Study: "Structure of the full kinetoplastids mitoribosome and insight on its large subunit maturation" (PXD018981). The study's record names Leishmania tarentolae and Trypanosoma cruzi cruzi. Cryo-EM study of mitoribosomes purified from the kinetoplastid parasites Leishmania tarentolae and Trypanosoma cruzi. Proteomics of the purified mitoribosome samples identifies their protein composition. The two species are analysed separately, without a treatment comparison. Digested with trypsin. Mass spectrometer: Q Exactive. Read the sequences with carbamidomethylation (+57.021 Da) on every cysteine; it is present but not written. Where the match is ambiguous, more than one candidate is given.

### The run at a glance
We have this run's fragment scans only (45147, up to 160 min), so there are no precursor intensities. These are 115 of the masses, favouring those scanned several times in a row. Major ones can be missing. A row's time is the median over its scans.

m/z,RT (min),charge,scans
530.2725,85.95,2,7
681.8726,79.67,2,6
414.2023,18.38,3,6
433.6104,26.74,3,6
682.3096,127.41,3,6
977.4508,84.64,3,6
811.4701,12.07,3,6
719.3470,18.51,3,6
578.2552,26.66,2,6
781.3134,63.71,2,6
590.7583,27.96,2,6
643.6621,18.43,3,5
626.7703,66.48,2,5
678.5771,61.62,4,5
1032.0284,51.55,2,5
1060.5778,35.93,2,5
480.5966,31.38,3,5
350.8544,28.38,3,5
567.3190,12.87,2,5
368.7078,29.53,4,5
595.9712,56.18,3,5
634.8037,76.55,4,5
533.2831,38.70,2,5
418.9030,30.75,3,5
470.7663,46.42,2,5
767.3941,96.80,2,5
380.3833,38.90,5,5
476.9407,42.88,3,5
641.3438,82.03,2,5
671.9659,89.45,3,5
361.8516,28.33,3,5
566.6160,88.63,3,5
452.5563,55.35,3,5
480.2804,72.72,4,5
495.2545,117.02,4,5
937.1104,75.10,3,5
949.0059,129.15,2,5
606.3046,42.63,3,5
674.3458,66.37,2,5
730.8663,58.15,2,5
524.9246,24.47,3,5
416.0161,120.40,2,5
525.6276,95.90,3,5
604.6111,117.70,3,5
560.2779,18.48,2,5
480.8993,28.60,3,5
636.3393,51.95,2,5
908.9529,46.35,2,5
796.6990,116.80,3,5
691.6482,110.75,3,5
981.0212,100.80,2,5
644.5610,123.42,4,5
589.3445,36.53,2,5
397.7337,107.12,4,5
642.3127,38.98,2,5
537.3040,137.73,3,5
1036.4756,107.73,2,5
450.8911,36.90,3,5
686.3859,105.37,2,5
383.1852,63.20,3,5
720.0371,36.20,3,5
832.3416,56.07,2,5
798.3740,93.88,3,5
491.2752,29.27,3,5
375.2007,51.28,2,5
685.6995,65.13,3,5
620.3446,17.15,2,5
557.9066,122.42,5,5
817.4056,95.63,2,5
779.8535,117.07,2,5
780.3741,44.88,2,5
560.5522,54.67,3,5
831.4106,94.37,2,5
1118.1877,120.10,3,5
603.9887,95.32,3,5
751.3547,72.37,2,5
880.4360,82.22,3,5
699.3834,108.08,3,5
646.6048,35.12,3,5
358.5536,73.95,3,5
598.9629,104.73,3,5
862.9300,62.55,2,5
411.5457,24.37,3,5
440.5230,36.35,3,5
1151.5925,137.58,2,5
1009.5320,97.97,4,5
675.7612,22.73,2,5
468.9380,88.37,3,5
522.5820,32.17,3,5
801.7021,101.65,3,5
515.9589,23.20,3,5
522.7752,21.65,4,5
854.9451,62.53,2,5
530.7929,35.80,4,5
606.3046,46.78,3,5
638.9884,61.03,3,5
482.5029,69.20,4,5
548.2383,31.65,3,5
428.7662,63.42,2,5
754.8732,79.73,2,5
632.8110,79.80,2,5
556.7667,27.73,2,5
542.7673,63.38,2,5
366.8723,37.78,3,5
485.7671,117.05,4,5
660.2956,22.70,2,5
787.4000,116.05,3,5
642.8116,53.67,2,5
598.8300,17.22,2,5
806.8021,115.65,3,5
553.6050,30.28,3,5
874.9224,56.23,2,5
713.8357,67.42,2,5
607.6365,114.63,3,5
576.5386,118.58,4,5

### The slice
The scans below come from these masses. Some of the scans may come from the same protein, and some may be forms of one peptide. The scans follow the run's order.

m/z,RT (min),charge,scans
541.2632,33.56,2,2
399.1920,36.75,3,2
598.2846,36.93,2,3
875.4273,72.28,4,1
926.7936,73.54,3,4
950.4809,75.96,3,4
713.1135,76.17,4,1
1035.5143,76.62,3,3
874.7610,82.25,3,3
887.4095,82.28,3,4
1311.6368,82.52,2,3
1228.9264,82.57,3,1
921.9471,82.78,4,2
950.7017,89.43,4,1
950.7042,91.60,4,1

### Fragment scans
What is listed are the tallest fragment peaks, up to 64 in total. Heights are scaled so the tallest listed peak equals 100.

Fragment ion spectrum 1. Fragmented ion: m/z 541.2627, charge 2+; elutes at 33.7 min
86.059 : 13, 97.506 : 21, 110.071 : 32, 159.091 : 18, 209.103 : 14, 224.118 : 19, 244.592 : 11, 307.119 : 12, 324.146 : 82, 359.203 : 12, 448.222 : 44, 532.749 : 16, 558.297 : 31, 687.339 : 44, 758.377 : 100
What it could be:
1) WHAEGAAPSR: confident
Fragment assignments:
m/z 758.377: y8
m/z 324.146: b2
m/z 687.339: y7
m/z 448.222: y9 2+
m/z 110.071: H immonium
m/z 558.297: y6
m/z 159.091: W immonium
m/z 532.749: prec-NH3 2+
m/z 209.103: int(HA)
m/z 359.203: y3

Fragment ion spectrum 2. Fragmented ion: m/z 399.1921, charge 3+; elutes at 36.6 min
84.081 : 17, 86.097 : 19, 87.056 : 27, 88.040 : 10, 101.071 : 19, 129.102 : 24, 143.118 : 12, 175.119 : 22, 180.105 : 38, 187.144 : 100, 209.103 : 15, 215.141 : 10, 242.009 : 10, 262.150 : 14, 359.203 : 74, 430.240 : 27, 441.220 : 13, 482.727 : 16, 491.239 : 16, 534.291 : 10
What it could be:
1) NWHAEGAAPSR: fairly confident
Fragment assignments:
m/z 359.203: y3
m/z 180.105: y3 2+
m/z 87.056: a1
m/z 430.240: y4
m/z 175.119: y1
m/z 209.103: int(HA)
m/z 262.150: y2

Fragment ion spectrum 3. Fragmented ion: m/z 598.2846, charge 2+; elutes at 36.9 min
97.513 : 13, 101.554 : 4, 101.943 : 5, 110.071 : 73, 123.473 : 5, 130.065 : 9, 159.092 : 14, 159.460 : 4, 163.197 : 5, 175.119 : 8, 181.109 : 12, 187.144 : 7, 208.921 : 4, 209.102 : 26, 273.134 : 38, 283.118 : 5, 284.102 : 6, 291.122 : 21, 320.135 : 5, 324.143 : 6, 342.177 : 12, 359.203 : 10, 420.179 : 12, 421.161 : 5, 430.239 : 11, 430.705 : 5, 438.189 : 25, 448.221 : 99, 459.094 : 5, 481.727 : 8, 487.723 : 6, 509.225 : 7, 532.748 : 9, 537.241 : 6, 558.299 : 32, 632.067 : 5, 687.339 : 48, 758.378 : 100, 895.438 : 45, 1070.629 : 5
Same neutral mass as scan 2, at another charge and at about the same time. Shared peaks include scan 2's y1, y3 and y4.
What it could be:
1) NWHAEGAAPSR: confident
Fragment assignments:
m/z 758.378: y8
m/z 448.221: y9 2+
m/z 110.071: H immonium
m/z 687.339: y7
m/z 895.438: y9
m/z 273.134: a2
m/z 558.299: y6
m/z 209.102: int(HA)
m/z 438.189: b3
m/z 159.092: W immonium
m/z 342.177: y3-NH3
m/z 420.179: b3-H2O
m/z 181.109: int(HA-CO)
m/z 430.239: y4
m/z 359.203: y3
m/z 532.748: y10-NH3 2+
m/z 175.119: y1
m/z 509.225: b4
m/z 284.102: b2-NH3
m/z 324.143: int(WH)
m/z 421.161: b3-NH3
m/z 283.118: b2-H2O

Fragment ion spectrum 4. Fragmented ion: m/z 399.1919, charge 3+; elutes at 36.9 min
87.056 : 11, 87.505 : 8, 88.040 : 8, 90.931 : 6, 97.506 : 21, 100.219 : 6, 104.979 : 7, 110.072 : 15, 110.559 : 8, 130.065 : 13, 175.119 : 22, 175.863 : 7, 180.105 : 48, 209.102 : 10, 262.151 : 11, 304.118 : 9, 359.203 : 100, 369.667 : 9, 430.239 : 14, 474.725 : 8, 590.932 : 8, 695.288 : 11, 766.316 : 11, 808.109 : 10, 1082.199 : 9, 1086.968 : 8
Same precursor as scan 2 and at about the same time. Recurring here: scan 2's y1, y2, y3, y3 2+ and y4.
What it could be:
1) NWHAEGAAPSR: confident
Fragment assignments:
m/z 359.203: y3
m/z 180.105: y3 2+
m/z 175.119: y1
m/z 110.072: H immonium
m/z 430.239: y4
m/z 695.288: b6
m/z 87.056: a1
m/z 262.151: y2
m/z 209.102: int(HA)

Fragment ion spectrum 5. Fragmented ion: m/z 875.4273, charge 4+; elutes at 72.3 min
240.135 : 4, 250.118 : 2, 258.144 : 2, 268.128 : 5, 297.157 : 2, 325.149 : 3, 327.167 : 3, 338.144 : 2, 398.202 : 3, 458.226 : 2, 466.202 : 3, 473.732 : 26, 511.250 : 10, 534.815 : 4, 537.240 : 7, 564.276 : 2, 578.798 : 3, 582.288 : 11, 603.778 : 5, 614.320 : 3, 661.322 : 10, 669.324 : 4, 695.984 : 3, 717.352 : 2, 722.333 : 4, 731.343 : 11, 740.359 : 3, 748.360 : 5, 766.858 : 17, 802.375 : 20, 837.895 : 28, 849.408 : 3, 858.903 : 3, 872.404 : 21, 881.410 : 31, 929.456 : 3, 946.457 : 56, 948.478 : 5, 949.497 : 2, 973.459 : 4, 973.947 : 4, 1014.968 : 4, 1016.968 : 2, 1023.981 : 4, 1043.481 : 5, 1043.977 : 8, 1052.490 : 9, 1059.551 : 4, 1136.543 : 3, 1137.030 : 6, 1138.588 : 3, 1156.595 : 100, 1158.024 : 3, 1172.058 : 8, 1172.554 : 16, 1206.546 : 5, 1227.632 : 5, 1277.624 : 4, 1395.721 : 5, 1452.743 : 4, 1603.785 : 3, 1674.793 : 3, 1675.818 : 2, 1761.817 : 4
What it could be:
1) HAEGAAPSRAEEPSAAAASPSTGPAAPIPTSPSTSGGR: confident
Fragment assignments:
m/z 1156.595: y12
m/z 946.457: y10
m/z 881.410: b19 2+
m/z 837.895: b18 2+
m/z 473.732: y10 2+
m/z 872.404: b19-H2O 2+
m/z 802.375: b17 2+
m/z 766.858: b16 2+
m/z 1172.554: b26 2+ isotope
m/z 731.343: b15 2+
m/z 511.250: int(PSTGPA)
m/z 661.322: y7
m/z 1052.490: b23 2+
m/z 1043.977: b23-NH3 2+
m/z 1172.058: b26 2+
m/z 537.240: b6
m/z 1227.632: y13
m/z 1395.721: y15
m/z 948.478: b10
m/z 603.778: b12 2+
m/z 1043.481: b23-H2O 2+
m/z 1206.546: b12
m/z 748.360: y8
m/z 1014.968: b22-H2O 2+
m/z 240.135: int(AAP)
m/z 973.459: b21 2+
m/z 1761.817: b19
m/z 1023.981: b22 2+
m/z 1452.743: y16
m/z 722.333: b15-H2O 2+
m/z 1059.551: y11
m/z 1674.793: b18
m/z 849.408: y9
m/z 578.798: y12 2+
m/z 466.202: b5
m/z 1136.543: b25 2+
m/z 1138.588: y12-H2O
m/z 327.167: int(AAPS)
m/z 398.202: int(PSAAA)
m/z 614.320: y13 2+
m/z 564.276: y6
m/z 297.157: int(GAAP)
m/z 338.144: b3

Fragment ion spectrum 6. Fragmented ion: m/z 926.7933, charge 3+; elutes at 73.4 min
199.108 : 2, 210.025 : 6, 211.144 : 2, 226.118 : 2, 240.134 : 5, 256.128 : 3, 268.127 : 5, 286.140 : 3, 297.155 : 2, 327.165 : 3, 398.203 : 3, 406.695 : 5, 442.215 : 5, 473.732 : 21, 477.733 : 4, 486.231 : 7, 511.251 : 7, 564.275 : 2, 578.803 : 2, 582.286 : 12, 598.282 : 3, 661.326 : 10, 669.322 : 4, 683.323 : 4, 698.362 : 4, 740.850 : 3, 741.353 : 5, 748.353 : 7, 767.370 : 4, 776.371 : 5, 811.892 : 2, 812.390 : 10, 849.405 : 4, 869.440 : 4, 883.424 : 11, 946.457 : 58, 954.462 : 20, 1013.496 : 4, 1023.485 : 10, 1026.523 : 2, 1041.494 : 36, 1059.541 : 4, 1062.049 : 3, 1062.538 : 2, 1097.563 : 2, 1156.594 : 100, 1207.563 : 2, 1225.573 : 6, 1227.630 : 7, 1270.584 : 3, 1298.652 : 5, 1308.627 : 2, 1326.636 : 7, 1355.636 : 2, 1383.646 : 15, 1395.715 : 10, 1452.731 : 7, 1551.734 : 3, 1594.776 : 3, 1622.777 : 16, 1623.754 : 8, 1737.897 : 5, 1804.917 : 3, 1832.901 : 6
Against scan 5, this peptide measures about 720.32 Da lighter. Recurring here: scan 5's y10, y10 2+, y11, y12, y12 2+, y13, y15 and y16. Shifted by that mass, divided by the ion's charge: scan 5's b12 to 486.231 (b4 here), b16 2+ to 406.695 (b8 2+ here), b17 2+ to 442.215 (b9 2+ here), b18 to 954.462 (b10 here), b18 2+ to 477.733 (b10 2+ here).
What it could be:
1) RAEEPSAAAASPSTGPAAPIPTSPSTSGGR: confident
Fragment assignments:
m/z 1156.594: y12
m/z 946.457: y10
m/z 1041.494: b11
m/z 473.732: y10 2+
m/z 954.462: b10
m/z 1622.777: b18
m/z 1383.646: b15
m/z 883.424: b9
m/z 661.326: y7
m/z 1023.485: b11-H2O
m/z 1395.715: y15
m/z 812.390: b8
m/z 1227.630: y13
m/z 1326.636: b14
m/z 1452.731: y16
m/z 486.231: b4
m/z 748.353: y8
m/z 511.251: int(PSTGPA)
m/z 1832.901: b20
m/z 1225.573: b13
m/z 406.695: b8 2+
m/z 776.371: b17 2+
m/z 268.127: int(PST-H2O)
m/z 240.134: int(PAA)
m/z 1298.652: y14
m/z 442.215: b9 2+
m/z 741.353: b7
m/z 767.370: b17-H2O 2+
m/z 849.405: y9
m/z 1013.496: a11
m/z 869.440: y19 2+
m/z 698.362: y15 2+
m/z 683.323: b15-H2O 2+
m/z 477.733: b10 2+
m/z 1059.541: y11
m/z 1594.776: a18
m/z 1804.917: a20
m/z 740.850: b16 2+
m/z 1551.734: b17
m/z 286.140: int(PST)
m/z 327.165: int(PSAA)
m/z 398.203: int(PSAAA)
m/z 256.128: int(PSA)
m/z 1207.563: b13-H2O
m/z 811.892: b18 2+
m/z 211.144: int(PI)
m/z 297.155: int(GPAA)
m/z 226.118: int(GPA)
m/z 199.108: int(PT)
m/z 1308.627: b14-H2O
m/z 564.275: y6
m/z 578.803: y12 2+

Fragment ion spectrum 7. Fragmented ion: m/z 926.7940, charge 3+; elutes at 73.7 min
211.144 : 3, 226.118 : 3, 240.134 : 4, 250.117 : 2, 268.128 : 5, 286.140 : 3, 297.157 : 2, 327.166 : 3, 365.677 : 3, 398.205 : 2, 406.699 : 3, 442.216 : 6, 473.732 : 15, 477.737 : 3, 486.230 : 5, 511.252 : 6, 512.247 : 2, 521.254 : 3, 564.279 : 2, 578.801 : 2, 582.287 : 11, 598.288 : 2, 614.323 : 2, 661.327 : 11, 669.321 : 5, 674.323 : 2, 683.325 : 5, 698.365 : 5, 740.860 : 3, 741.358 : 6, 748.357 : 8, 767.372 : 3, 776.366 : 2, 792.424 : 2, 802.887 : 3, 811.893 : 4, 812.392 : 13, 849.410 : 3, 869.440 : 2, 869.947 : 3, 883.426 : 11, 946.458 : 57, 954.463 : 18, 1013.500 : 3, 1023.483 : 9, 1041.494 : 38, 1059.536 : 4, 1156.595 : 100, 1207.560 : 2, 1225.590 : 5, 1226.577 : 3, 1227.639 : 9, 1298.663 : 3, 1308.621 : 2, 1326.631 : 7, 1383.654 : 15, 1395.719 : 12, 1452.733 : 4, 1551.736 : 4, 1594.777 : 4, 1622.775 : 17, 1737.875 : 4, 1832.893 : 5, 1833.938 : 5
Same precursor as scan 6 and at about the same time. The peaks in common include that scan's y12, y12 2+, y13, y14, y15, y15 2+, y16 and y19 2+.
What it could be:
1) RAEEPSAAAASPSTGPAAPIPTSPSTSGGR: confident
Fragment assignments:
m/z 1156.595: y12
m/z 946.458: y10
m/z 1041.494: b11
m/z 954.463: b10
m/z 1622.775: b18
m/z 1383.654: b15
m/z 473.732: y10 2+
m/z 812.392: b8
m/z 1395.719: y15
m/z 883.426: b9
m/z 661.327: y7
m/z 1227.639: y13
m/z 1023.483: b11-H2O
m/z 748.357: y8
m/z 1326.631: b14
m/z 442.216: b9 2+
m/z 511.252: int(PSTGPA)
m/z 741.358: b7
m/z 683.325: b15-H2O 2+
m/z 1225.590: b13
m/z 1832.893: b20
m/z 698.365: y15 2+
m/z 486.230: b4
m/z 268.128: int(PST-H2O)
m/z 811.893: b18 2+
m/z 1059.536: y11
m/z 1594.777: a18
m/z 1737.875: y19
m/z 1452.733: y16
m/z 240.134: int(PAA)
m/z 1551.736: b17
m/z 406.699: b8 2+
m/z 802.887: b18-H2O 2+
m/z 1298.663: y14
m/z 327.166: int(PSAA)
m/z 767.372: b17-H2O 2+
m/z 740.860: b16 2+
m/z 1013.500: a11
m/z 211.144: int(PI)
m/z 849.410: y9
m/z 869.947: y19 2+ isotope
m/z 226.118: int(GPA)
m/z 365.677: y8-H2O 2+
m/z 477.737: b10 2+
m/z 286.140: int(PST)
m/z 521.254: b11 2+
m/z 1207.560: b13-H2O
m/z 776.366: b17 2+
m/z 512.247: b11-H2O 2+
m/z 564.279: y6
m/z 297.157: int(GPAA)
m/z 614.323: y13 2+
m/z 869.440: y19 2+
m/z 1308.621: b14-H2O
m/z 398.205: int(PSAAA)
m/z 578.801: y12 2+

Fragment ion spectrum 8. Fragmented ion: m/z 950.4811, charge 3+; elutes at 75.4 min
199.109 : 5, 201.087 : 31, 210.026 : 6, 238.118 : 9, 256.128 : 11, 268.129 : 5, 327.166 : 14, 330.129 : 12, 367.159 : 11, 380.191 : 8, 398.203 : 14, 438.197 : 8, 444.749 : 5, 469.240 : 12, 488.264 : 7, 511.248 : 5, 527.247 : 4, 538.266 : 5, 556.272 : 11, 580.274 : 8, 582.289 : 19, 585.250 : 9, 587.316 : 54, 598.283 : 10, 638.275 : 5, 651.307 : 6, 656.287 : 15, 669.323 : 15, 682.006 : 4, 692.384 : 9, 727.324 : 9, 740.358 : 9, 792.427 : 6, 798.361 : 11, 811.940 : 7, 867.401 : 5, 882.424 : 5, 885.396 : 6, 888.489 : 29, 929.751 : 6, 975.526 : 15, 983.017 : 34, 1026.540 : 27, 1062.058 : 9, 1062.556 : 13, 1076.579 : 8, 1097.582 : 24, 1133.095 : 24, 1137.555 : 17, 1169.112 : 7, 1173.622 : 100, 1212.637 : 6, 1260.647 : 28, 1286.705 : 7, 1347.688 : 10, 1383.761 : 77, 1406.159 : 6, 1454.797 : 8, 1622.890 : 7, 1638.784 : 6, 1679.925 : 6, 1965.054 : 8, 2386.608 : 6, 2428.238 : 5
What it could be:
1) AEEPSAAAASPSTGPAAPIPTSPSTSGGRVK: confident
Fragment assignments:
m/z 1173.622: y12
m/z 1383.761: y14
m/z 587.316: y12 2+
m/z 983.017: y21 2+
m/z 201.087: b2
m/z 888.489: y9
m/z 1260.647: y28 2+
m/z 1026.540: y22 2+
m/z 1133.095: y25 2+
m/z 1097.582: y24 2+
m/z 975.526: y10
m/z 656.287: b7
m/z 398.203: int(PSAAA)
m/z 327.166: int(PSAA)
m/z 1062.556: y23 2+ isotope
m/z 469.240: int(PSAAAA)
m/z 330.129: b3
m/z 798.361: b9
m/z 256.128: int(PSA)
m/z 238.118: int(PSA-H2O)
m/z 1062.058: y23 2+
m/z 585.250: b6
m/z 692.384: y14 2+
m/z 727.324: b8
m/z 1076.579: y11
m/z 1965.054: y21
m/z 1454.797: y15
m/z 488.264: y10 2+
m/z 1622.890: y17
m/z 811.940: y17 2+
m/z 1286.705: y13
m/z 885.396: b10
m/z 1679.925: y18
m/z 444.749: y9 2+
m/z 638.275: b7-H2O
m/z 511.248: int(PSTGPA)
m/z 199.109: int(PT)

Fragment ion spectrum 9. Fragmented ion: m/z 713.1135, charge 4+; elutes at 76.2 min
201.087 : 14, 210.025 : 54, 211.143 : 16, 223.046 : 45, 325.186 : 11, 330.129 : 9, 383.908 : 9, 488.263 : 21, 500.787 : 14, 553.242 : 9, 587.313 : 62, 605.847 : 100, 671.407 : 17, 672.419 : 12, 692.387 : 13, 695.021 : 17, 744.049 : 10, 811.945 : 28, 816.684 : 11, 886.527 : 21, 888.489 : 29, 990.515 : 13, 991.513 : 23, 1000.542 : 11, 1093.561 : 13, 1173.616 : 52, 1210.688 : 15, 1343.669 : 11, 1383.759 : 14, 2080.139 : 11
The same neutral mass as scan 8, in a different charge state. Recurring here: scan 8's b3, y9, y10 2+, y12, y12 2+, y14, y14 2+ and y17 2+.
What it could be:
1) AEEPSAAAASPSTGPAAPIPTSPSTSGGRVK: tentative
Fragment assignments:
m/z 587.313: y12 2+
m/z 1173.616: y12
m/z 888.489: y9
m/z 811.945: y17 2+
m/z 488.263: y10 2+
m/z 1383.759: y14
m/z 201.087: b2
m/z 692.387: y14 2+
m/z 330.129: b3

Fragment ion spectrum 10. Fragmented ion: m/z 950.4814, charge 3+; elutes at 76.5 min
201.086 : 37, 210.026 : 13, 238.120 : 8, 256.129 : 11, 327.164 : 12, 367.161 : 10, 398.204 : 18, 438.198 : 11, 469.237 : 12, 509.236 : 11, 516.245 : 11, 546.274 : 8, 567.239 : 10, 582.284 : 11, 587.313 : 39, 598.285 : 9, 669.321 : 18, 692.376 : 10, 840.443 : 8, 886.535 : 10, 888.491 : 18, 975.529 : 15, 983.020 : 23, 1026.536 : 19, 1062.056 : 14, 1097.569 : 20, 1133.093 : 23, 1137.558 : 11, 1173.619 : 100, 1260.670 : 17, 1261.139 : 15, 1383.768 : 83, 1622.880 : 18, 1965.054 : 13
The same precursor as scan 8. The peaks in common include that scan's y17, y21, y21 2+, y22 2+, y23 2+, y24 2+, y25 2+ and y28 2+.
What it could be:
1) AEEPSAAAASPSTGPAAPIPTSPSTSGGRVK: fairly confident
Fragment assignments:
m/z 1173.619: y12
m/z 1383.768: y14
m/z 587.313: y12 2+
m/z 201.086: b2
m/z 983.020: y21 2+
m/z 1133.093: y25 2+
m/z 1097.569: y24 2+
m/z 1026.536: y22 2+
m/z 1622.880: y17
m/z 398.204: int(PSAAA)
m/z 888.491: y9
m/z 1260.670: y28 2+
m/z 975.529: y10
m/z 1062.056: y23 2+
m/z 1965.054: y21
m/z 327.164: int(PSAA)
m/z 469.237: int(PSAAAA)
m/z 256.129: int(PSA)
m/z 692.376: y14 2+
m/z 567.239: b6-H2O
m/z 840.443: y18 2+
m/z 238.120: int(PSA-H2O)

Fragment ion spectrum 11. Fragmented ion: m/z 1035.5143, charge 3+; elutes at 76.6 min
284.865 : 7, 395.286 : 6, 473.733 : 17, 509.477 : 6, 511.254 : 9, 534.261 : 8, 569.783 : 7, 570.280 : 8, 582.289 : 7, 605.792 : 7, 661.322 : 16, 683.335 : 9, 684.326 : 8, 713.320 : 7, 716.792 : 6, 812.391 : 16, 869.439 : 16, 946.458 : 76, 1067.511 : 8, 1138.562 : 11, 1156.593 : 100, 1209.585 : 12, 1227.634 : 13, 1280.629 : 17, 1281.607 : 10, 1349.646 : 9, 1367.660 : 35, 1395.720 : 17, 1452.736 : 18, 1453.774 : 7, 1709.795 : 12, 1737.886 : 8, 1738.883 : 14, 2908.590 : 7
Against scan 7, this peptide measures about 326.16 Da heavier. Shared peaks include scan 7's y10, y10 2+, y12, y13, y15, y16, y19 and y19 2+. Moved by the same mass, divided by the ion's charge: scan 7's b4 to 812.391 (b8 here), b7 to 1067.511 (b11 here), b8 to 1138.562 (b12 here), b8 2+ to 569.783 (b12 2+ here), b9 to 1209.585 (b13 here).
What it could be:
1) AAPSRAEEPSAAAASPSTGPAAPIPTSPSTSGGR: fairly confident
Fragment assignments:
m/z 1156.593: y12
m/z 946.458: y10
m/z 1367.660: b15
m/z 1452.736: y16
m/z 1280.629: b14
m/z 1395.720: y15
m/z 473.733: y10 2+
m/z 661.322: y7
m/z 869.439: y19 2+
m/z 812.391: b8
m/z 1738.883: y19 isotope
m/z 1227.634: y13
m/z 1209.585: b13
m/z 1709.795: b19
m/z 1138.562: b12
m/z 1349.646: b15-H2O
m/z 511.254: int(PSTGPA)
m/z 683.335: b7
m/z 570.280: y12-NH3 2+
m/z 1737.886: y19
m/z 684.326: b15 2+
m/z 534.261: b11 2+
m/z 1067.511: b11
m/z 569.783: b12 2+

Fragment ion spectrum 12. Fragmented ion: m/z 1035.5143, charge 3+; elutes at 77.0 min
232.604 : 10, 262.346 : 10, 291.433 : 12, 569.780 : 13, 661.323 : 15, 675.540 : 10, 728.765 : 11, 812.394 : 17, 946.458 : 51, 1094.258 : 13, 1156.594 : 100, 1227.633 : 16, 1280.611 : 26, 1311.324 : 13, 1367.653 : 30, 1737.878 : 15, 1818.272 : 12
Same precursor as scan 11 and at about the same time. Recurring here: scan 11's b12 2+, b14, b15, y7, y10, y12, y13 and y19.
What it could be:
1) AAPSRAEEPSAAAASPSTGPAAPIPTSPSTSGGR: tentative
Fragment assignments:
m/z 1156.594: y12
m/z 946.458: y10
m/z 1367.653: b15
m/z 1280.611: b14
m/z 812.394: b8
m/z 1227.633: y13
m/z 1737.878: y19
m/z 661.323: y7
m/z 569.780: b12 2+

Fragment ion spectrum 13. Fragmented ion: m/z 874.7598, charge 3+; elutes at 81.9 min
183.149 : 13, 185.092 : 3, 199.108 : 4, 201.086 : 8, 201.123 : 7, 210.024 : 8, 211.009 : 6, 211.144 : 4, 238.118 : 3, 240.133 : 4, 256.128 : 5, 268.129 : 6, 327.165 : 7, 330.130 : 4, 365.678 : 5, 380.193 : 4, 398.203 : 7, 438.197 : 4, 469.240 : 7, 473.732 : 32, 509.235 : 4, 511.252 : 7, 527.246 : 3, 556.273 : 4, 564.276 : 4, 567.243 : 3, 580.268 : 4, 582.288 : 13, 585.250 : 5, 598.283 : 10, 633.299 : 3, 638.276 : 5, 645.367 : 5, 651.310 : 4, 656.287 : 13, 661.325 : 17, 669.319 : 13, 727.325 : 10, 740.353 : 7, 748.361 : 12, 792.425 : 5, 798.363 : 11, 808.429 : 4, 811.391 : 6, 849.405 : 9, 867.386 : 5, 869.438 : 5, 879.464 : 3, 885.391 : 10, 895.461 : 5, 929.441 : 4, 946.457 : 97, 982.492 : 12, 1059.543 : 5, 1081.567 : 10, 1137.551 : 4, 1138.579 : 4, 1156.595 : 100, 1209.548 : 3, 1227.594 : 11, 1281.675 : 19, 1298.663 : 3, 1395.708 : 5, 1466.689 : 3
Relative to scan 6, this peptide measures about 156.10 Da lighter. Recurring here: that scan's y9, y10, y10 2+, y11, y12, y14, y15 and y19 2+. Shifted by that mass: that scan's b4 to 330.130 (b3 here), b7 to 585.250 (b6 here), b8 to 656.287 (b7 here), b9 to 727.325 (b8 here), b10 to 798.363 (b9 here).
What it could be:
1) AEEPSAAAASPSTGPAAPIPTSPSTSGGR: confident
Fragment assignments:
m/z 1156.595: y12
m/z 946.457: y10
m/z 473.732: y10 2+
m/z 661.325: y7
m/z 656.287: b7
m/z 183.149: int(PI-CO)
m/z 748.361: y8
m/z 798.363: b9
m/z 727.325: b8
m/z 885.391: b10
m/z 849.405: y9
m/z 201.086: b2
m/z 469.240: int(PSAAAA)
m/z 327.165: int(PSAA)
m/z 398.203: int(PSAAA)
m/z 511.252: int(PSTGPA)
m/z 256.128: int(PSA)
m/z 867.386: b10-H2O
m/z 1395.708: y15
m/z 365.678: y8-H2O 2+
m/z 869.438: y19 2+
m/z 1059.543: y11
m/z 638.276: b7-H2O
m/z 585.250: b6
m/z 211.144: int(PI)
m/z 240.133: int(PAA)
m/z 330.130: b3
m/z 564.276: y6
m/z 199.108: int(PT)
m/z 929.441: y10-NH3
m/z 1138.579: y12-H2O
m/z 238.118: int(PSA-H2O)
m/z 567.243: b6-H2O
m/z 1466.689: b17
m/z 185.092: int(PS)
m/z 1209.548: b14-H2O
m/z 1298.663: y14

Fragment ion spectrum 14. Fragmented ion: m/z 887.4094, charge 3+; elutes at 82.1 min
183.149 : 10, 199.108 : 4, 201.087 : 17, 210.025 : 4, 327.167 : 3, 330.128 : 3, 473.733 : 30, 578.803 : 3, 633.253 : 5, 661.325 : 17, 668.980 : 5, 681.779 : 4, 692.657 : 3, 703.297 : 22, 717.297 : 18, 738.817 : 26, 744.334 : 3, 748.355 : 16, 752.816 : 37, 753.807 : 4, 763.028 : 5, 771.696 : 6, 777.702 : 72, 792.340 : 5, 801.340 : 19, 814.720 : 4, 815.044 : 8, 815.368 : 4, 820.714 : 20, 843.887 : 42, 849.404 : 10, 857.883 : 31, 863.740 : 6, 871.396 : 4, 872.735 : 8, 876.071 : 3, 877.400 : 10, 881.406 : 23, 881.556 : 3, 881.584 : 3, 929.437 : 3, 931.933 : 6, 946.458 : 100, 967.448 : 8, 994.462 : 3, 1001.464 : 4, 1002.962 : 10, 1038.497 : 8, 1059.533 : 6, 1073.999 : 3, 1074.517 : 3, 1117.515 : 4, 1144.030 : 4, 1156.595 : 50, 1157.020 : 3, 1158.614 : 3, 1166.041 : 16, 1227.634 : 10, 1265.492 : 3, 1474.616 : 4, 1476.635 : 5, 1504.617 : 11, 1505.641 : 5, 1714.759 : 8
What it could be: none found

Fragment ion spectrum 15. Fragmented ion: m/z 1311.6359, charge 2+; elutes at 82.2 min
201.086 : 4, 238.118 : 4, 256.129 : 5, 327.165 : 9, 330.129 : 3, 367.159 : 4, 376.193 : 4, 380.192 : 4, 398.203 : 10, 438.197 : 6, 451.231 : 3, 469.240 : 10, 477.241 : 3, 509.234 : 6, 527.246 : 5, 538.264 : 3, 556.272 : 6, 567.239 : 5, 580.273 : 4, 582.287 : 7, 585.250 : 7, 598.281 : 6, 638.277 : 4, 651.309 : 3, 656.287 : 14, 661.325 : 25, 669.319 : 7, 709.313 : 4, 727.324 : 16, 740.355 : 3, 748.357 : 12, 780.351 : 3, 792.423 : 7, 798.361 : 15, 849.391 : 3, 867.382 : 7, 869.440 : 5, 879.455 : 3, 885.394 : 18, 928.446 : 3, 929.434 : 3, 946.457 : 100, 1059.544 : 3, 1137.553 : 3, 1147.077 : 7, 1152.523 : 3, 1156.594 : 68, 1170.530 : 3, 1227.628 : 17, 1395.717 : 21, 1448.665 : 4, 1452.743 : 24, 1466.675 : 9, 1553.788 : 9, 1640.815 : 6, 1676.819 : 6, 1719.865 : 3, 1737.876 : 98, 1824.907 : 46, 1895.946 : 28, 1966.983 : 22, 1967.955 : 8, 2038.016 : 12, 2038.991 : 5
The same neutral mass as scan 13, at another charge and at about the same time. The peaks in common include scan 13's b17, y7, y8, y10, y11, y12, y15 and y19 2+.
What it could be:
1) AEEPSAAAASPSTGPAAPIPTSPSTSGGR: confident
Fragment assignments:
m/z 946.457: y10
m/z 1737.876: y19
m/z 1156.594: y12
m/z 1824.907: y20
m/z 1895.946: y21
m/z 661.325: y7
m/z 1452.743: y16
m/z 1966.983: y22
m/z 1395.717: y15
m/z 885.394: b10
m/z 1227.628: y13
m/z 727.324: b8
m/z 798.361: b9
m/z 656.287: b7
m/z 748.357: y8
m/z 2038.016: y23
m/z 398.203: int(PSAAA)
m/z 469.240: int(PSAAAA)
m/z 327.165: int(PSAA)
m/z 1553.788: y17
m/z 1466.675: b17
m/z 867.382: b10-H2O
m/z 585.250: b6
m/z 1147.077: y26 2+
m/z 1640.815: y18
m/z 1676.819: b19
m/z 256.129: int(PSA)
m/z 869.440: y19 2+
m/z 567.239: b6-H2O
m/z 201.086: b2
m/z 376.193: y4
m/z 709.313: b8-H2O
m/z 238.118: int(PSA-H2O)
m/z 638.277: b7-H2O
m/z 1448.665: b17-H2O
m/z 1719.865: y19-H2O
m/z 780.351: b9-H2O
m/z 330.129: b3
m/z 928.446: y10-H2O
m/z 929.434: y10-NH3
m/z 1059.544: y11
m/z 1170.530: b13
m/z 477.241: y5
m/z 1152.523: b13-H2O

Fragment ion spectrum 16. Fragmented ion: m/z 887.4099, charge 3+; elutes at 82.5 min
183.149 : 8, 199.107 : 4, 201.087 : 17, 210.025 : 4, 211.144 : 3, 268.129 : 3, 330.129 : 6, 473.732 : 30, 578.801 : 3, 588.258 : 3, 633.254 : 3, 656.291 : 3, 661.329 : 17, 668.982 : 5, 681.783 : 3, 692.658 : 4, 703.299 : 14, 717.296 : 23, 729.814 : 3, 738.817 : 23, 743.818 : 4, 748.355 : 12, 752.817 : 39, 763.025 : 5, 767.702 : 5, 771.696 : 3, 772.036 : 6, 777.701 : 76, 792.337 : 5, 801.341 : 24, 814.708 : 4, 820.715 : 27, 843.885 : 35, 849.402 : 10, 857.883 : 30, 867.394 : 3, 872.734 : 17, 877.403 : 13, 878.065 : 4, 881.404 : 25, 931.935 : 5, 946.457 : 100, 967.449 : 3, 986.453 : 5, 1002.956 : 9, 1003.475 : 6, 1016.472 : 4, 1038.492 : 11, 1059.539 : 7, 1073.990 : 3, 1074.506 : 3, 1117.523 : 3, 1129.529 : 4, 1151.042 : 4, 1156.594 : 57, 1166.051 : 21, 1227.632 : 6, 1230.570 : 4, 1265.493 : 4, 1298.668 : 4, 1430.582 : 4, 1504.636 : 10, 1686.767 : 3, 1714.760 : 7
What it could be: none found

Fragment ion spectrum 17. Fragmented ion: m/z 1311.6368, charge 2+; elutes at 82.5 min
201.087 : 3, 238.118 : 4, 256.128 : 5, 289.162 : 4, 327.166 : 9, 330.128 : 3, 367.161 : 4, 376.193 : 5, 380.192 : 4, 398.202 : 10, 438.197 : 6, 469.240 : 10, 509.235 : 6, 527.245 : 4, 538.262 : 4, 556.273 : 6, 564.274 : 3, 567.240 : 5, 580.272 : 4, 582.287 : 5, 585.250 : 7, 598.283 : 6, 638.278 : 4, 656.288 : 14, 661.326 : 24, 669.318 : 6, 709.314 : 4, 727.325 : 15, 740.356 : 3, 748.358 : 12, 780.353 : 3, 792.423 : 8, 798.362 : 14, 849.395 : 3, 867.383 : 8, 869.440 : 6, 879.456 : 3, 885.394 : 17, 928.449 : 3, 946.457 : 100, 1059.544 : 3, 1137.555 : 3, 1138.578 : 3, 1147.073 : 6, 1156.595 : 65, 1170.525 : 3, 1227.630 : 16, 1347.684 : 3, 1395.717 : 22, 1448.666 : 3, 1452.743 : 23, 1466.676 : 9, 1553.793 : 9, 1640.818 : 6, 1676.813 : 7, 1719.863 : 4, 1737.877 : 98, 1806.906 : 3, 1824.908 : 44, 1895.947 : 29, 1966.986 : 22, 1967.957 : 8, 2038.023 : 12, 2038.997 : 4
The same neutral mass as scan 13, in a different charge state. The peaks in common include that scan's y6, y7, y8, y10, y11, y12, y15 and y19 2+.
What it could be:
1) AEEPSAAAASPSTGPAAPIPTSPSTSGGR: confident
Fragment assignments:
m/z 946.457: y10
m/z 1737.877: y19
m/z 1156.595: y12
m/z 1824.908: y20
m/z 1895.947: y21
m/z 661.326: y7
m/z 1452.743: y16
m/z 1966.986: y22
m/z 1395.717: y15
m/z 885.394: b10
m/z 1227.630: y13
m/z 727.325: b8
m/z 798.362: b9
m/z 656.288: b7
m/z 748.358: y8
m/z 2038.023: y23
m/z 398.202: int(PSAAA)
m/z 469.240: int(PSAAAA)
m/z 1466.676: b17
m/z 327.166: int(PSAA)
m/z 1553.793: y17
m/z 867.383: b10-H2O
m/z 1676.813: b19
m/z 585.250: b6
m/z 1640.818: y18
m/z 1147.073: y26 2+
m/z 869.440: y19 2+
m/z 567.240: b6-H2O
m/z 256.128: int(PSA)
m/z 376.193: y4
m/z 638.278: b7-H2O
m/z 709.314: b8-H2O
m/z 1719.863: y19-H2O
m/z 289.162: y3
m/z 238.118: int(PSA-H2O)
m/z 201.087: b2
m/z 1448.666: b17-H2O
m/z 564.274: y6
m/z 330.128: b3
m/z 780.353: b9-H2O
m/z 1059.544: y11
m/z 928.449: y10-H2O
m/z 1806.906: y20-H2O
m/z 1170.525: b13
m/z 1138.578: y12-H2O

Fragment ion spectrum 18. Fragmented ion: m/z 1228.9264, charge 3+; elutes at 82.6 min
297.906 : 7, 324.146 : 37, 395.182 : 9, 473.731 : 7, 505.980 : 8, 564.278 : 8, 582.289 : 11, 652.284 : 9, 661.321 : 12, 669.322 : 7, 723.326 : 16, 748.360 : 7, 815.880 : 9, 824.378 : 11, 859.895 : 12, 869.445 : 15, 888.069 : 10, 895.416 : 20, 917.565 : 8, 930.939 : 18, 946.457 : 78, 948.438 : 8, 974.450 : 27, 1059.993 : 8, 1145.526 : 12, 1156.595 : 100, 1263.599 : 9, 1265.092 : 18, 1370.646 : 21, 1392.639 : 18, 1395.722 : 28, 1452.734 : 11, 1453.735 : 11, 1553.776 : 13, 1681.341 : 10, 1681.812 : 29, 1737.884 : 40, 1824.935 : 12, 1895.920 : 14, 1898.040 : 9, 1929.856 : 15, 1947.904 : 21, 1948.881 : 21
Compared with scan 5, this peptide measures about 186.08 Da heavier. Shared peaks include that scan's y6, y7, y8, y10, y10 2+, y12, y15 and y16. Shifted by that mass, divided by the ion's charge: that scan's b5 to 652.284 (b6 here), b6 to 723.326 (b7 here), b12 to 1392.639 (b13 here), b15 2+ to 824.378 (b16 2+ here), b16 2+ to 859.895 (b17 2+ here).
What it could be:
1) WHAEGAAPSRAEEPSAAAASPSTGPAAPIPTSPSTSGGR: confident
Fragment assignments:
m/z 1156.595: y12
m/z 946.457: y10
m/z 1737.884: y19
m/z 324.146: b2
m/z 1395.722: y15
m/z 974.450: b20 2+
m/z 1947.904: b20
m/z 895.416: b18 2+
m/z 1392.639: b13
m/z 1265.092: b27 2+
m/z 930.939: b19 2+
m/z 723.326: b7
m/z 1929.856: b20-H2O
m/z 869.445: y19 2+
m/z 1895.920: y21
m/z 1553.776: y17
m/z 661.321: y7
m/z 1145.526: b24 2+
m/z 1824.935: y20
m/z 859.895: b17 2+
m/z 824.378: b16 2+
m/z 1453.735: y16 isotope
m/z 1452.734: y16
m/z 1681.341: y37 2+
m/z 395.182: b3
m/z 652.284: b6
m/z 815.880: b16-NH3 2+
m/z 1263.599: b12
m/z 564.278: y6
m/z 473.731: y10 2+
m/z 748.360: y8

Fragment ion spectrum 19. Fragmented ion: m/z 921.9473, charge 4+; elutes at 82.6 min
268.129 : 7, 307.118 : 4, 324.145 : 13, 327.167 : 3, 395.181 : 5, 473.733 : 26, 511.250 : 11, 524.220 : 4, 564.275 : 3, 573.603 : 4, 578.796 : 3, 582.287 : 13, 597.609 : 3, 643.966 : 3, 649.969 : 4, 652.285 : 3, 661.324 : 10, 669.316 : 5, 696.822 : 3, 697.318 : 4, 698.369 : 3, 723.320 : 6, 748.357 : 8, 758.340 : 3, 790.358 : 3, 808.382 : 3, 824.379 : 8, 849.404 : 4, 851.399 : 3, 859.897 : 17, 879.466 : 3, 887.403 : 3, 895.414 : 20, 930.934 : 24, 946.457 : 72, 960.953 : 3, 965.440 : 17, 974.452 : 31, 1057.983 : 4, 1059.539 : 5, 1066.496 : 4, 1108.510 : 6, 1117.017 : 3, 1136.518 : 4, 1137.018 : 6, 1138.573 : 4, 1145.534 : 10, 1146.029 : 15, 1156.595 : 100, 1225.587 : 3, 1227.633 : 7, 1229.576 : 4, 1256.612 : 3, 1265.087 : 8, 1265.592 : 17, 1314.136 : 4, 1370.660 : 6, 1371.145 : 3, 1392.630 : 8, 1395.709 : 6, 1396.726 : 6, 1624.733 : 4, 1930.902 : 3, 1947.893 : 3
The same neutral mass as scan 18, in a different charge state and at about the same time. The peaks in common include that scan's b27 2+, y6, y7, y8, y10, y10 2+, y12 and y15.
What it could be:
1) WHAEGAAPSRAEEPSAAAASPSTGPAAPIPTSPSTSGGR: confident
Fragment assignments:
m/z 1156.595: y12
m/z 946.457: y10
m/z 974.452: b20 2+
m/z 473.733: y10 2+
m/z 930.934: b19 2+
m/z 895.414: b18 2+
m/z 859.897: b17 2+
m/z 965.440: b20-H2O 2+
m/z 1265.592: b27 2+ isotope
m/z 1146.029: b24 2+ isotope
m/z 324.145: b2
m/z 511.250: int(PSTGPA)
m/z 661.324: y7
m/z 1145.534: b24 2+
m/z 824.379: b16 2+
m/z 748.357: y8
m/z 1265.087: b27 2+
m/z 1392.630: b13
m/z 1227.633: y13
m/z 723.320: b7
m/z 1395.709: y15
m/z 1137.018: b24-NH3 2+
m/z 1108.510: b23-NH3 2+
m/z 395.181: b3
m/z 1059.539: y11
m/z 1066.496: b22 2+
m/z 1229.576: b26 2+
m/z 524.220: b4
m/z 1057.983: b22-NH3 2+
m/z 649.969: b20 3+
m/z 849.404: y9
m/z 697.318: b13 2+ isotope
m/z 1136.518: b24-H2O 2+
m/z 573.603: b17 3+
m/z 1138.573: y12-H2O
m/z 564.275: y6
m/z 1947.893: b20
m/z 1117.017: b23 2+
m/z 652.285: b6
m/z 698.369: y15 2+
m/z 327.167: int(AAPS)
m/z 578.796: y12 2+
m/z 696.822: b13 2+

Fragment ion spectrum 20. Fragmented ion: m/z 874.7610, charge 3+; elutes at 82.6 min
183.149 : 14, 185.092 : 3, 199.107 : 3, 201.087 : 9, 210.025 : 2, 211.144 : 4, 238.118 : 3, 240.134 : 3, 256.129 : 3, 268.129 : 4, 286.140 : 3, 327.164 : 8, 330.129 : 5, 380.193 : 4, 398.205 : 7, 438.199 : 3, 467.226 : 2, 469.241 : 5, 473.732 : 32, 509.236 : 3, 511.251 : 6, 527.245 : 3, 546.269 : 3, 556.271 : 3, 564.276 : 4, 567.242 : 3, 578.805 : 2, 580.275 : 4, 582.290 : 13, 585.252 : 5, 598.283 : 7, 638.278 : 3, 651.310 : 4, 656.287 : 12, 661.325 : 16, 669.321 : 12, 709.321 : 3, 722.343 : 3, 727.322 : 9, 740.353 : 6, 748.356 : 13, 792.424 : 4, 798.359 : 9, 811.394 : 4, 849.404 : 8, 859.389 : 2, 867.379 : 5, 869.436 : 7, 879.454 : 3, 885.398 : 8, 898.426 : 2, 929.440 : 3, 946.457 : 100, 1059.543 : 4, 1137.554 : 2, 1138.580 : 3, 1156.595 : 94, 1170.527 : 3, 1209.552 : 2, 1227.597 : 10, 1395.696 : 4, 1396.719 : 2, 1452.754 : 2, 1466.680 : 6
The same neutral mass as scan 17, in a different charge state and at about the same time. Shared peaks include that scan's y6, y7, y8, y10, y11, y12, y16 and y19 2+.
What it could be:
1) AEEPSAAAASPSTGPAAPIPTSPSTSGGR: confident
Fragment assignments:
m/z 946.457: y10
m/z 1156.595: y12
m/z 473.732: y10 2+
m/z 661.325: y7
m/z 183.149: int(PI-CO)
m/z 748.356: y8
m/z 656.287: b7
m/z 798.359: b9
m/z 727.322: b8
m/z 201.087: b2
m/z 849.404: y9
m/z 885.398: b10
m/z 327.164: int(PSAA)
m/z 398.205: int(PSAAA)
m/z 869.436: y19 2+
m/z 1466.680: b17
m/z 511.251: int(PSTGPA)
m/z 469.241: int(PSAAAA)
m/z 330.129: b3
m/z 585.252: b6
m/z 867.379: b10-H2O
m/z 1059.543: y11
m/z 211.144: int(PI)
m/z 268.129: int(PST-H2O)
m/z 564.276: y6
m/z 256.129: int(PSA)
m/z 1138.580: y12-H2O
m/z 240.134: int(PAA)
m/z 238.118: int(PSA-H2O)
m/z 185.092: int(PS)
m/z 286.140: int(PST)
m/z 199.107: int(PT)
m/z 567.242: b6-H2O
m/z 929.440: y10-NH3
m/z 709.321: b8-H2O
m/z 638.278: b7-H2O
m/z 1170.527: b13
m/z 546.269: y6-H2O
m/z 1452.754: y16
m/z 578.805: y12 2+
m/z 1209.552: b14-H2O

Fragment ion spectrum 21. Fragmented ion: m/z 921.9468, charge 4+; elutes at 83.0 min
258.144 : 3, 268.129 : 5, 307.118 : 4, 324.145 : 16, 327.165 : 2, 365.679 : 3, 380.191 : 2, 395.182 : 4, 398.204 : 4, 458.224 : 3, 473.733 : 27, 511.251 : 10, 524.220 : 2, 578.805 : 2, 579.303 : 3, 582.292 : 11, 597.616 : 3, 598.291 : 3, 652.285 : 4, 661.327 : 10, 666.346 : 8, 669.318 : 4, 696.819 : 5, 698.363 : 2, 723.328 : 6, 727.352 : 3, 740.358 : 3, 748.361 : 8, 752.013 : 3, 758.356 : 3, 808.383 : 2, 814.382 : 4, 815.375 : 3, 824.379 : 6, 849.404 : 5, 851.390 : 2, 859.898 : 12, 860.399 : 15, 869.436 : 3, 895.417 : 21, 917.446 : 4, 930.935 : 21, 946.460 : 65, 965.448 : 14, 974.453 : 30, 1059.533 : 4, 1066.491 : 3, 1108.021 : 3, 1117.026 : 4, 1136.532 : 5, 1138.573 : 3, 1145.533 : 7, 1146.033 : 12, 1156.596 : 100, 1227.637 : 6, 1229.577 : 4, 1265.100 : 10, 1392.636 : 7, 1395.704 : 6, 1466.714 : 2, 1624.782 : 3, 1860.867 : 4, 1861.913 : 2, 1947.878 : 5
The same neutral mass as scan 18, in a different charge state and at about the same time. Shared peaks include that scan's b27 2+, y7, y8, y10, y10 2+, y12, y15 and y19 2+.
What it could be:
1) WHAEGAAPSRAEEPSAAAASPSTGPAAPIPTSPSTSGGR: confident
Fragment assignments:
m/z 1156.596: y12
m/z 946.460: y10
m/z 974.453: b20 2+
m/z 473.733: y10 2+
m/z 930.935: b19 2+
m/z 895.417: b18 2+
m/z 324.145: b2
m/z 860.399: b17 2+ isotope
m/z 965.448: b20-H2O 2+
m/z 859.898: b17 2+
m/z 1146.033: b24 2+ isotope
m/z 511.251: int(PSTGPA)
m/z 661.327: y7
m/z 1265.100: b27 2+
m/z 748.361: y8
m/z 1145.533: b24 2+
m/z 1392.636: b13
m/z 723.328: b7
m/z 1395.704: y15
m/z 824.379: b16 2+
m/z 1227.637: y13
m/z 696.819: b13 2+
m/z 849.404: y9
m/z 1136.532: b24-H2O 2+
m/z 1947.878: b20
m/z 1059.533: y11
m/z 1229.577: b26 2+
m/z 1860.867: b19
m/z 652.285: b6
m/z 395.182: b3
m/z 398.204: int(PSAAA)
m/z 1117.026: b23 2+
m/z 917.446: prec-H2O 4+
m/z 1108.021: b23-H2O 2+
m/z 815.375: b16-H2O 2+
m/z 365.679: y8-H2O 2+
m/z 579.303: y12 2+ isotope
m/z 1066.491: b22 2+
m/z 1138.573: y12-H2O
m/z 869.436: y19 2+
m/z 851.390: b17-NH3 2+
m/z 578.805: y12 2+
m/z 698.363: y15 2+
m/z 327.165: int(AAPS)
m/z 524.220: b4

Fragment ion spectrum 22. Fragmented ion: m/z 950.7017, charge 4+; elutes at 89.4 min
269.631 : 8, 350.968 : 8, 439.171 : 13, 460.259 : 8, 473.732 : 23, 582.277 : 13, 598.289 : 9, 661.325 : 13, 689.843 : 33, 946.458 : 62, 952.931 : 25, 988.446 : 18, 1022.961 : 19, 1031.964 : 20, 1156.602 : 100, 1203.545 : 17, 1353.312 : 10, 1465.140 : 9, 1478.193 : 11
Against scan 19, this peptide measures about 115.02 Da heavier. The peaks in common include scan 19's y7, y10, y10 2+ and y12. Shifted by that mass, divided by the ion's charge: scan 19's b2 to 439.171 (b3 here), b18 2+ to 952.931 (b19 2+ here), b19 2+ to 988.446 (b20 2+ here), b20 2+ to 1031.964 (b21 2+ here).
What it could be:
1) N[+0.9840]WHAEGAAPSRAEEPSAAAASPSTGPAAPIPTSPSTSGGR: tentative
Fragment assignments:
m/z 1156.602: y12
m/z 946.458: y10
m/z 952.931: b19 2+
m/z 473.732: y10 2+
m/z 1031.964: b21 2+
m/z 1022.961: b21-H2O 2+
m/z 988.446: b20 2+
m/z 439.171: b3
m/z 661.325: y7

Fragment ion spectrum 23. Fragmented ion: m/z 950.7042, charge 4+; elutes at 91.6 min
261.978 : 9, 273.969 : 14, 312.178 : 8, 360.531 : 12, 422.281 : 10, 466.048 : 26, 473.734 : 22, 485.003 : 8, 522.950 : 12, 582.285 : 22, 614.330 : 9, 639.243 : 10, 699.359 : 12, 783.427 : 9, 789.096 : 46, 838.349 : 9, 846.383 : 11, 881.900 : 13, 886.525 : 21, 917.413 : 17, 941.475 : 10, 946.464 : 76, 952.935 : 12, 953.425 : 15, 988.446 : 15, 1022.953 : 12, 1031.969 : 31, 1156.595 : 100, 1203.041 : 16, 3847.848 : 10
Against scan 19, this peptide measures about 115.03 Da heavier. The peaks in common include scan 19's y10, y10 2+ and y12. Moved by the same mass, divided by the ion's charge: scan 19's b4 to 639.243 (b5 here), b7 to 838.349 (b8 here), b16 2+ to 881.900 (b17 2+ here), b17 2+ to 917.413 (b18 2+ here), b18 2+ to 952.935 (b19 2+ here).
What it could be:
1) N[+0.9840]WHAEGAAPSRAEEPSAAAASPSTGPAAPIPTSPSTSGGR: leaning
Fragment assignments:
m/z 1156.595: y12
m/z 946.464: y10
m/z 1031.969: b21 2+
m/z 473.734: y10 2+
m/z 917.413: b18 2+
m/z 1203.041: b25 2+
m/z 988.446: b20 2+
m/z 881.900: b17 2+
m/z 1022.953: b21-H2O 2+
m/z 952.935: b19 2+
m/z 846.383: b16 2+
m/z 639.243: b5
m/z 838.349: b8
m/z 614.330: y13 2+

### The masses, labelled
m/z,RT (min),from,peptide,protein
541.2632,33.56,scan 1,WHAEGAAPSR,dihydrolipoyllysine-residue acetyltransferase (A0A7J6Y4U5)
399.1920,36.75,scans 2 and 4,NWHAEGAAPSR,dihydrolipoyllysine-residue acetyltransferase (A0A7J6Y4U5)
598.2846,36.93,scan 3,NWHAEGAAPSR,dihydrolipoyllysine-residue acetyltransferase (A0A7J6Y4U5)
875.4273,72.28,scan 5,HAEGAAPSRAEEPSAAAASPSTGPAAPIPTSPSTSGGR,dihydrolipoyllysine-residue acetyltransferase (A0A7J6Y4U5)
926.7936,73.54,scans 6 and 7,RAEEPSAAAASPSTGPAAPIPTSPSTSGGR,dihydrolipoyllysine-residue acetyltransferase (A0A7J6Y4U5)
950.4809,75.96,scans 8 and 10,AEEPSAAAASPSTGPAAPIPTSPSTSGGRVK,dihydrolipoyllysine-residue acetyltransferase (A0A7J6Y4U5)
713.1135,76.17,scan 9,AEEPSAAAASPSTGPAAPIPTSPSTSGGRVK (uncertain),"dihydrolipoyllysine-residue acetyltransferase (A0A7J6Y4U5), if the peptide is right"
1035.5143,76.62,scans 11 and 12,AAPSRAEEPSAAAASPSTGPAAPIPTSPSTSGGR,dihydrolipoyllysine-residue acetyltransferase (A0A7J6Y4U5)
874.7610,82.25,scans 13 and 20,AEEPSAAAASPSTGPAAPIPTSPSTSGGR,dihydrolipoyllysine-residue acetyltransferase (A0A7J6Y4U5)
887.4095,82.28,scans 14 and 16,no label,-
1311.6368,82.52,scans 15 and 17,AEEPSAAAASPSTGPAAPIPTSPSTSGGR,dihydrolipoyllysine-residue acetyltransferase (A0A7J6Y4U5)
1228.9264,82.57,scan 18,WHAEGAAPSRAEEPSAAAASPSTGPAAPIPTSPSTSGGR,dihydrolipoyllysine-residue acetyltransferase (A0A7J6Y4U5)
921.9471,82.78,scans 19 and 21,WHAEGAAPSRAEEPSAAAASPSTGPAAPIPTSPSTSGGR,dihydrolipoyllysine-residue acetyltransferase (A0A7J6Y4U5)
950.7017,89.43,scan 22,N[+0.9840]WHAEGAAPSRAEEPSAAAASPSTGPAAPIPTSPSTSGGR (uncertain),"dihydrolipoyllysine-residue acetyltransferase (A0A7J6Y4U5), if the peptide is right"
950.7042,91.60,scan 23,N[+0.9840]WHAEGAAPSRAEEPSAAAASPSTGPAAPIPTSPSTSGGR (uncertain),"dihydrolipoyllysine-residue acetyltransferase (A0A7J6Y4U5), if the peptide is right"

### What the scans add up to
- Scans 1, 2, 3, 4, 5, 6, 7, 8, 10, 11, 13, 15, 17, 18, 19, 20 and 21: 8 peptides of dihydrolipoyllysine-residue acetyltransferase (ECC02_005820, A0A7J6Y4U5, Trypanosoma cruzi). These scans cover residues 111-152 of its 471 residues. Scans 9, 12, 22 and 23 may belong here too.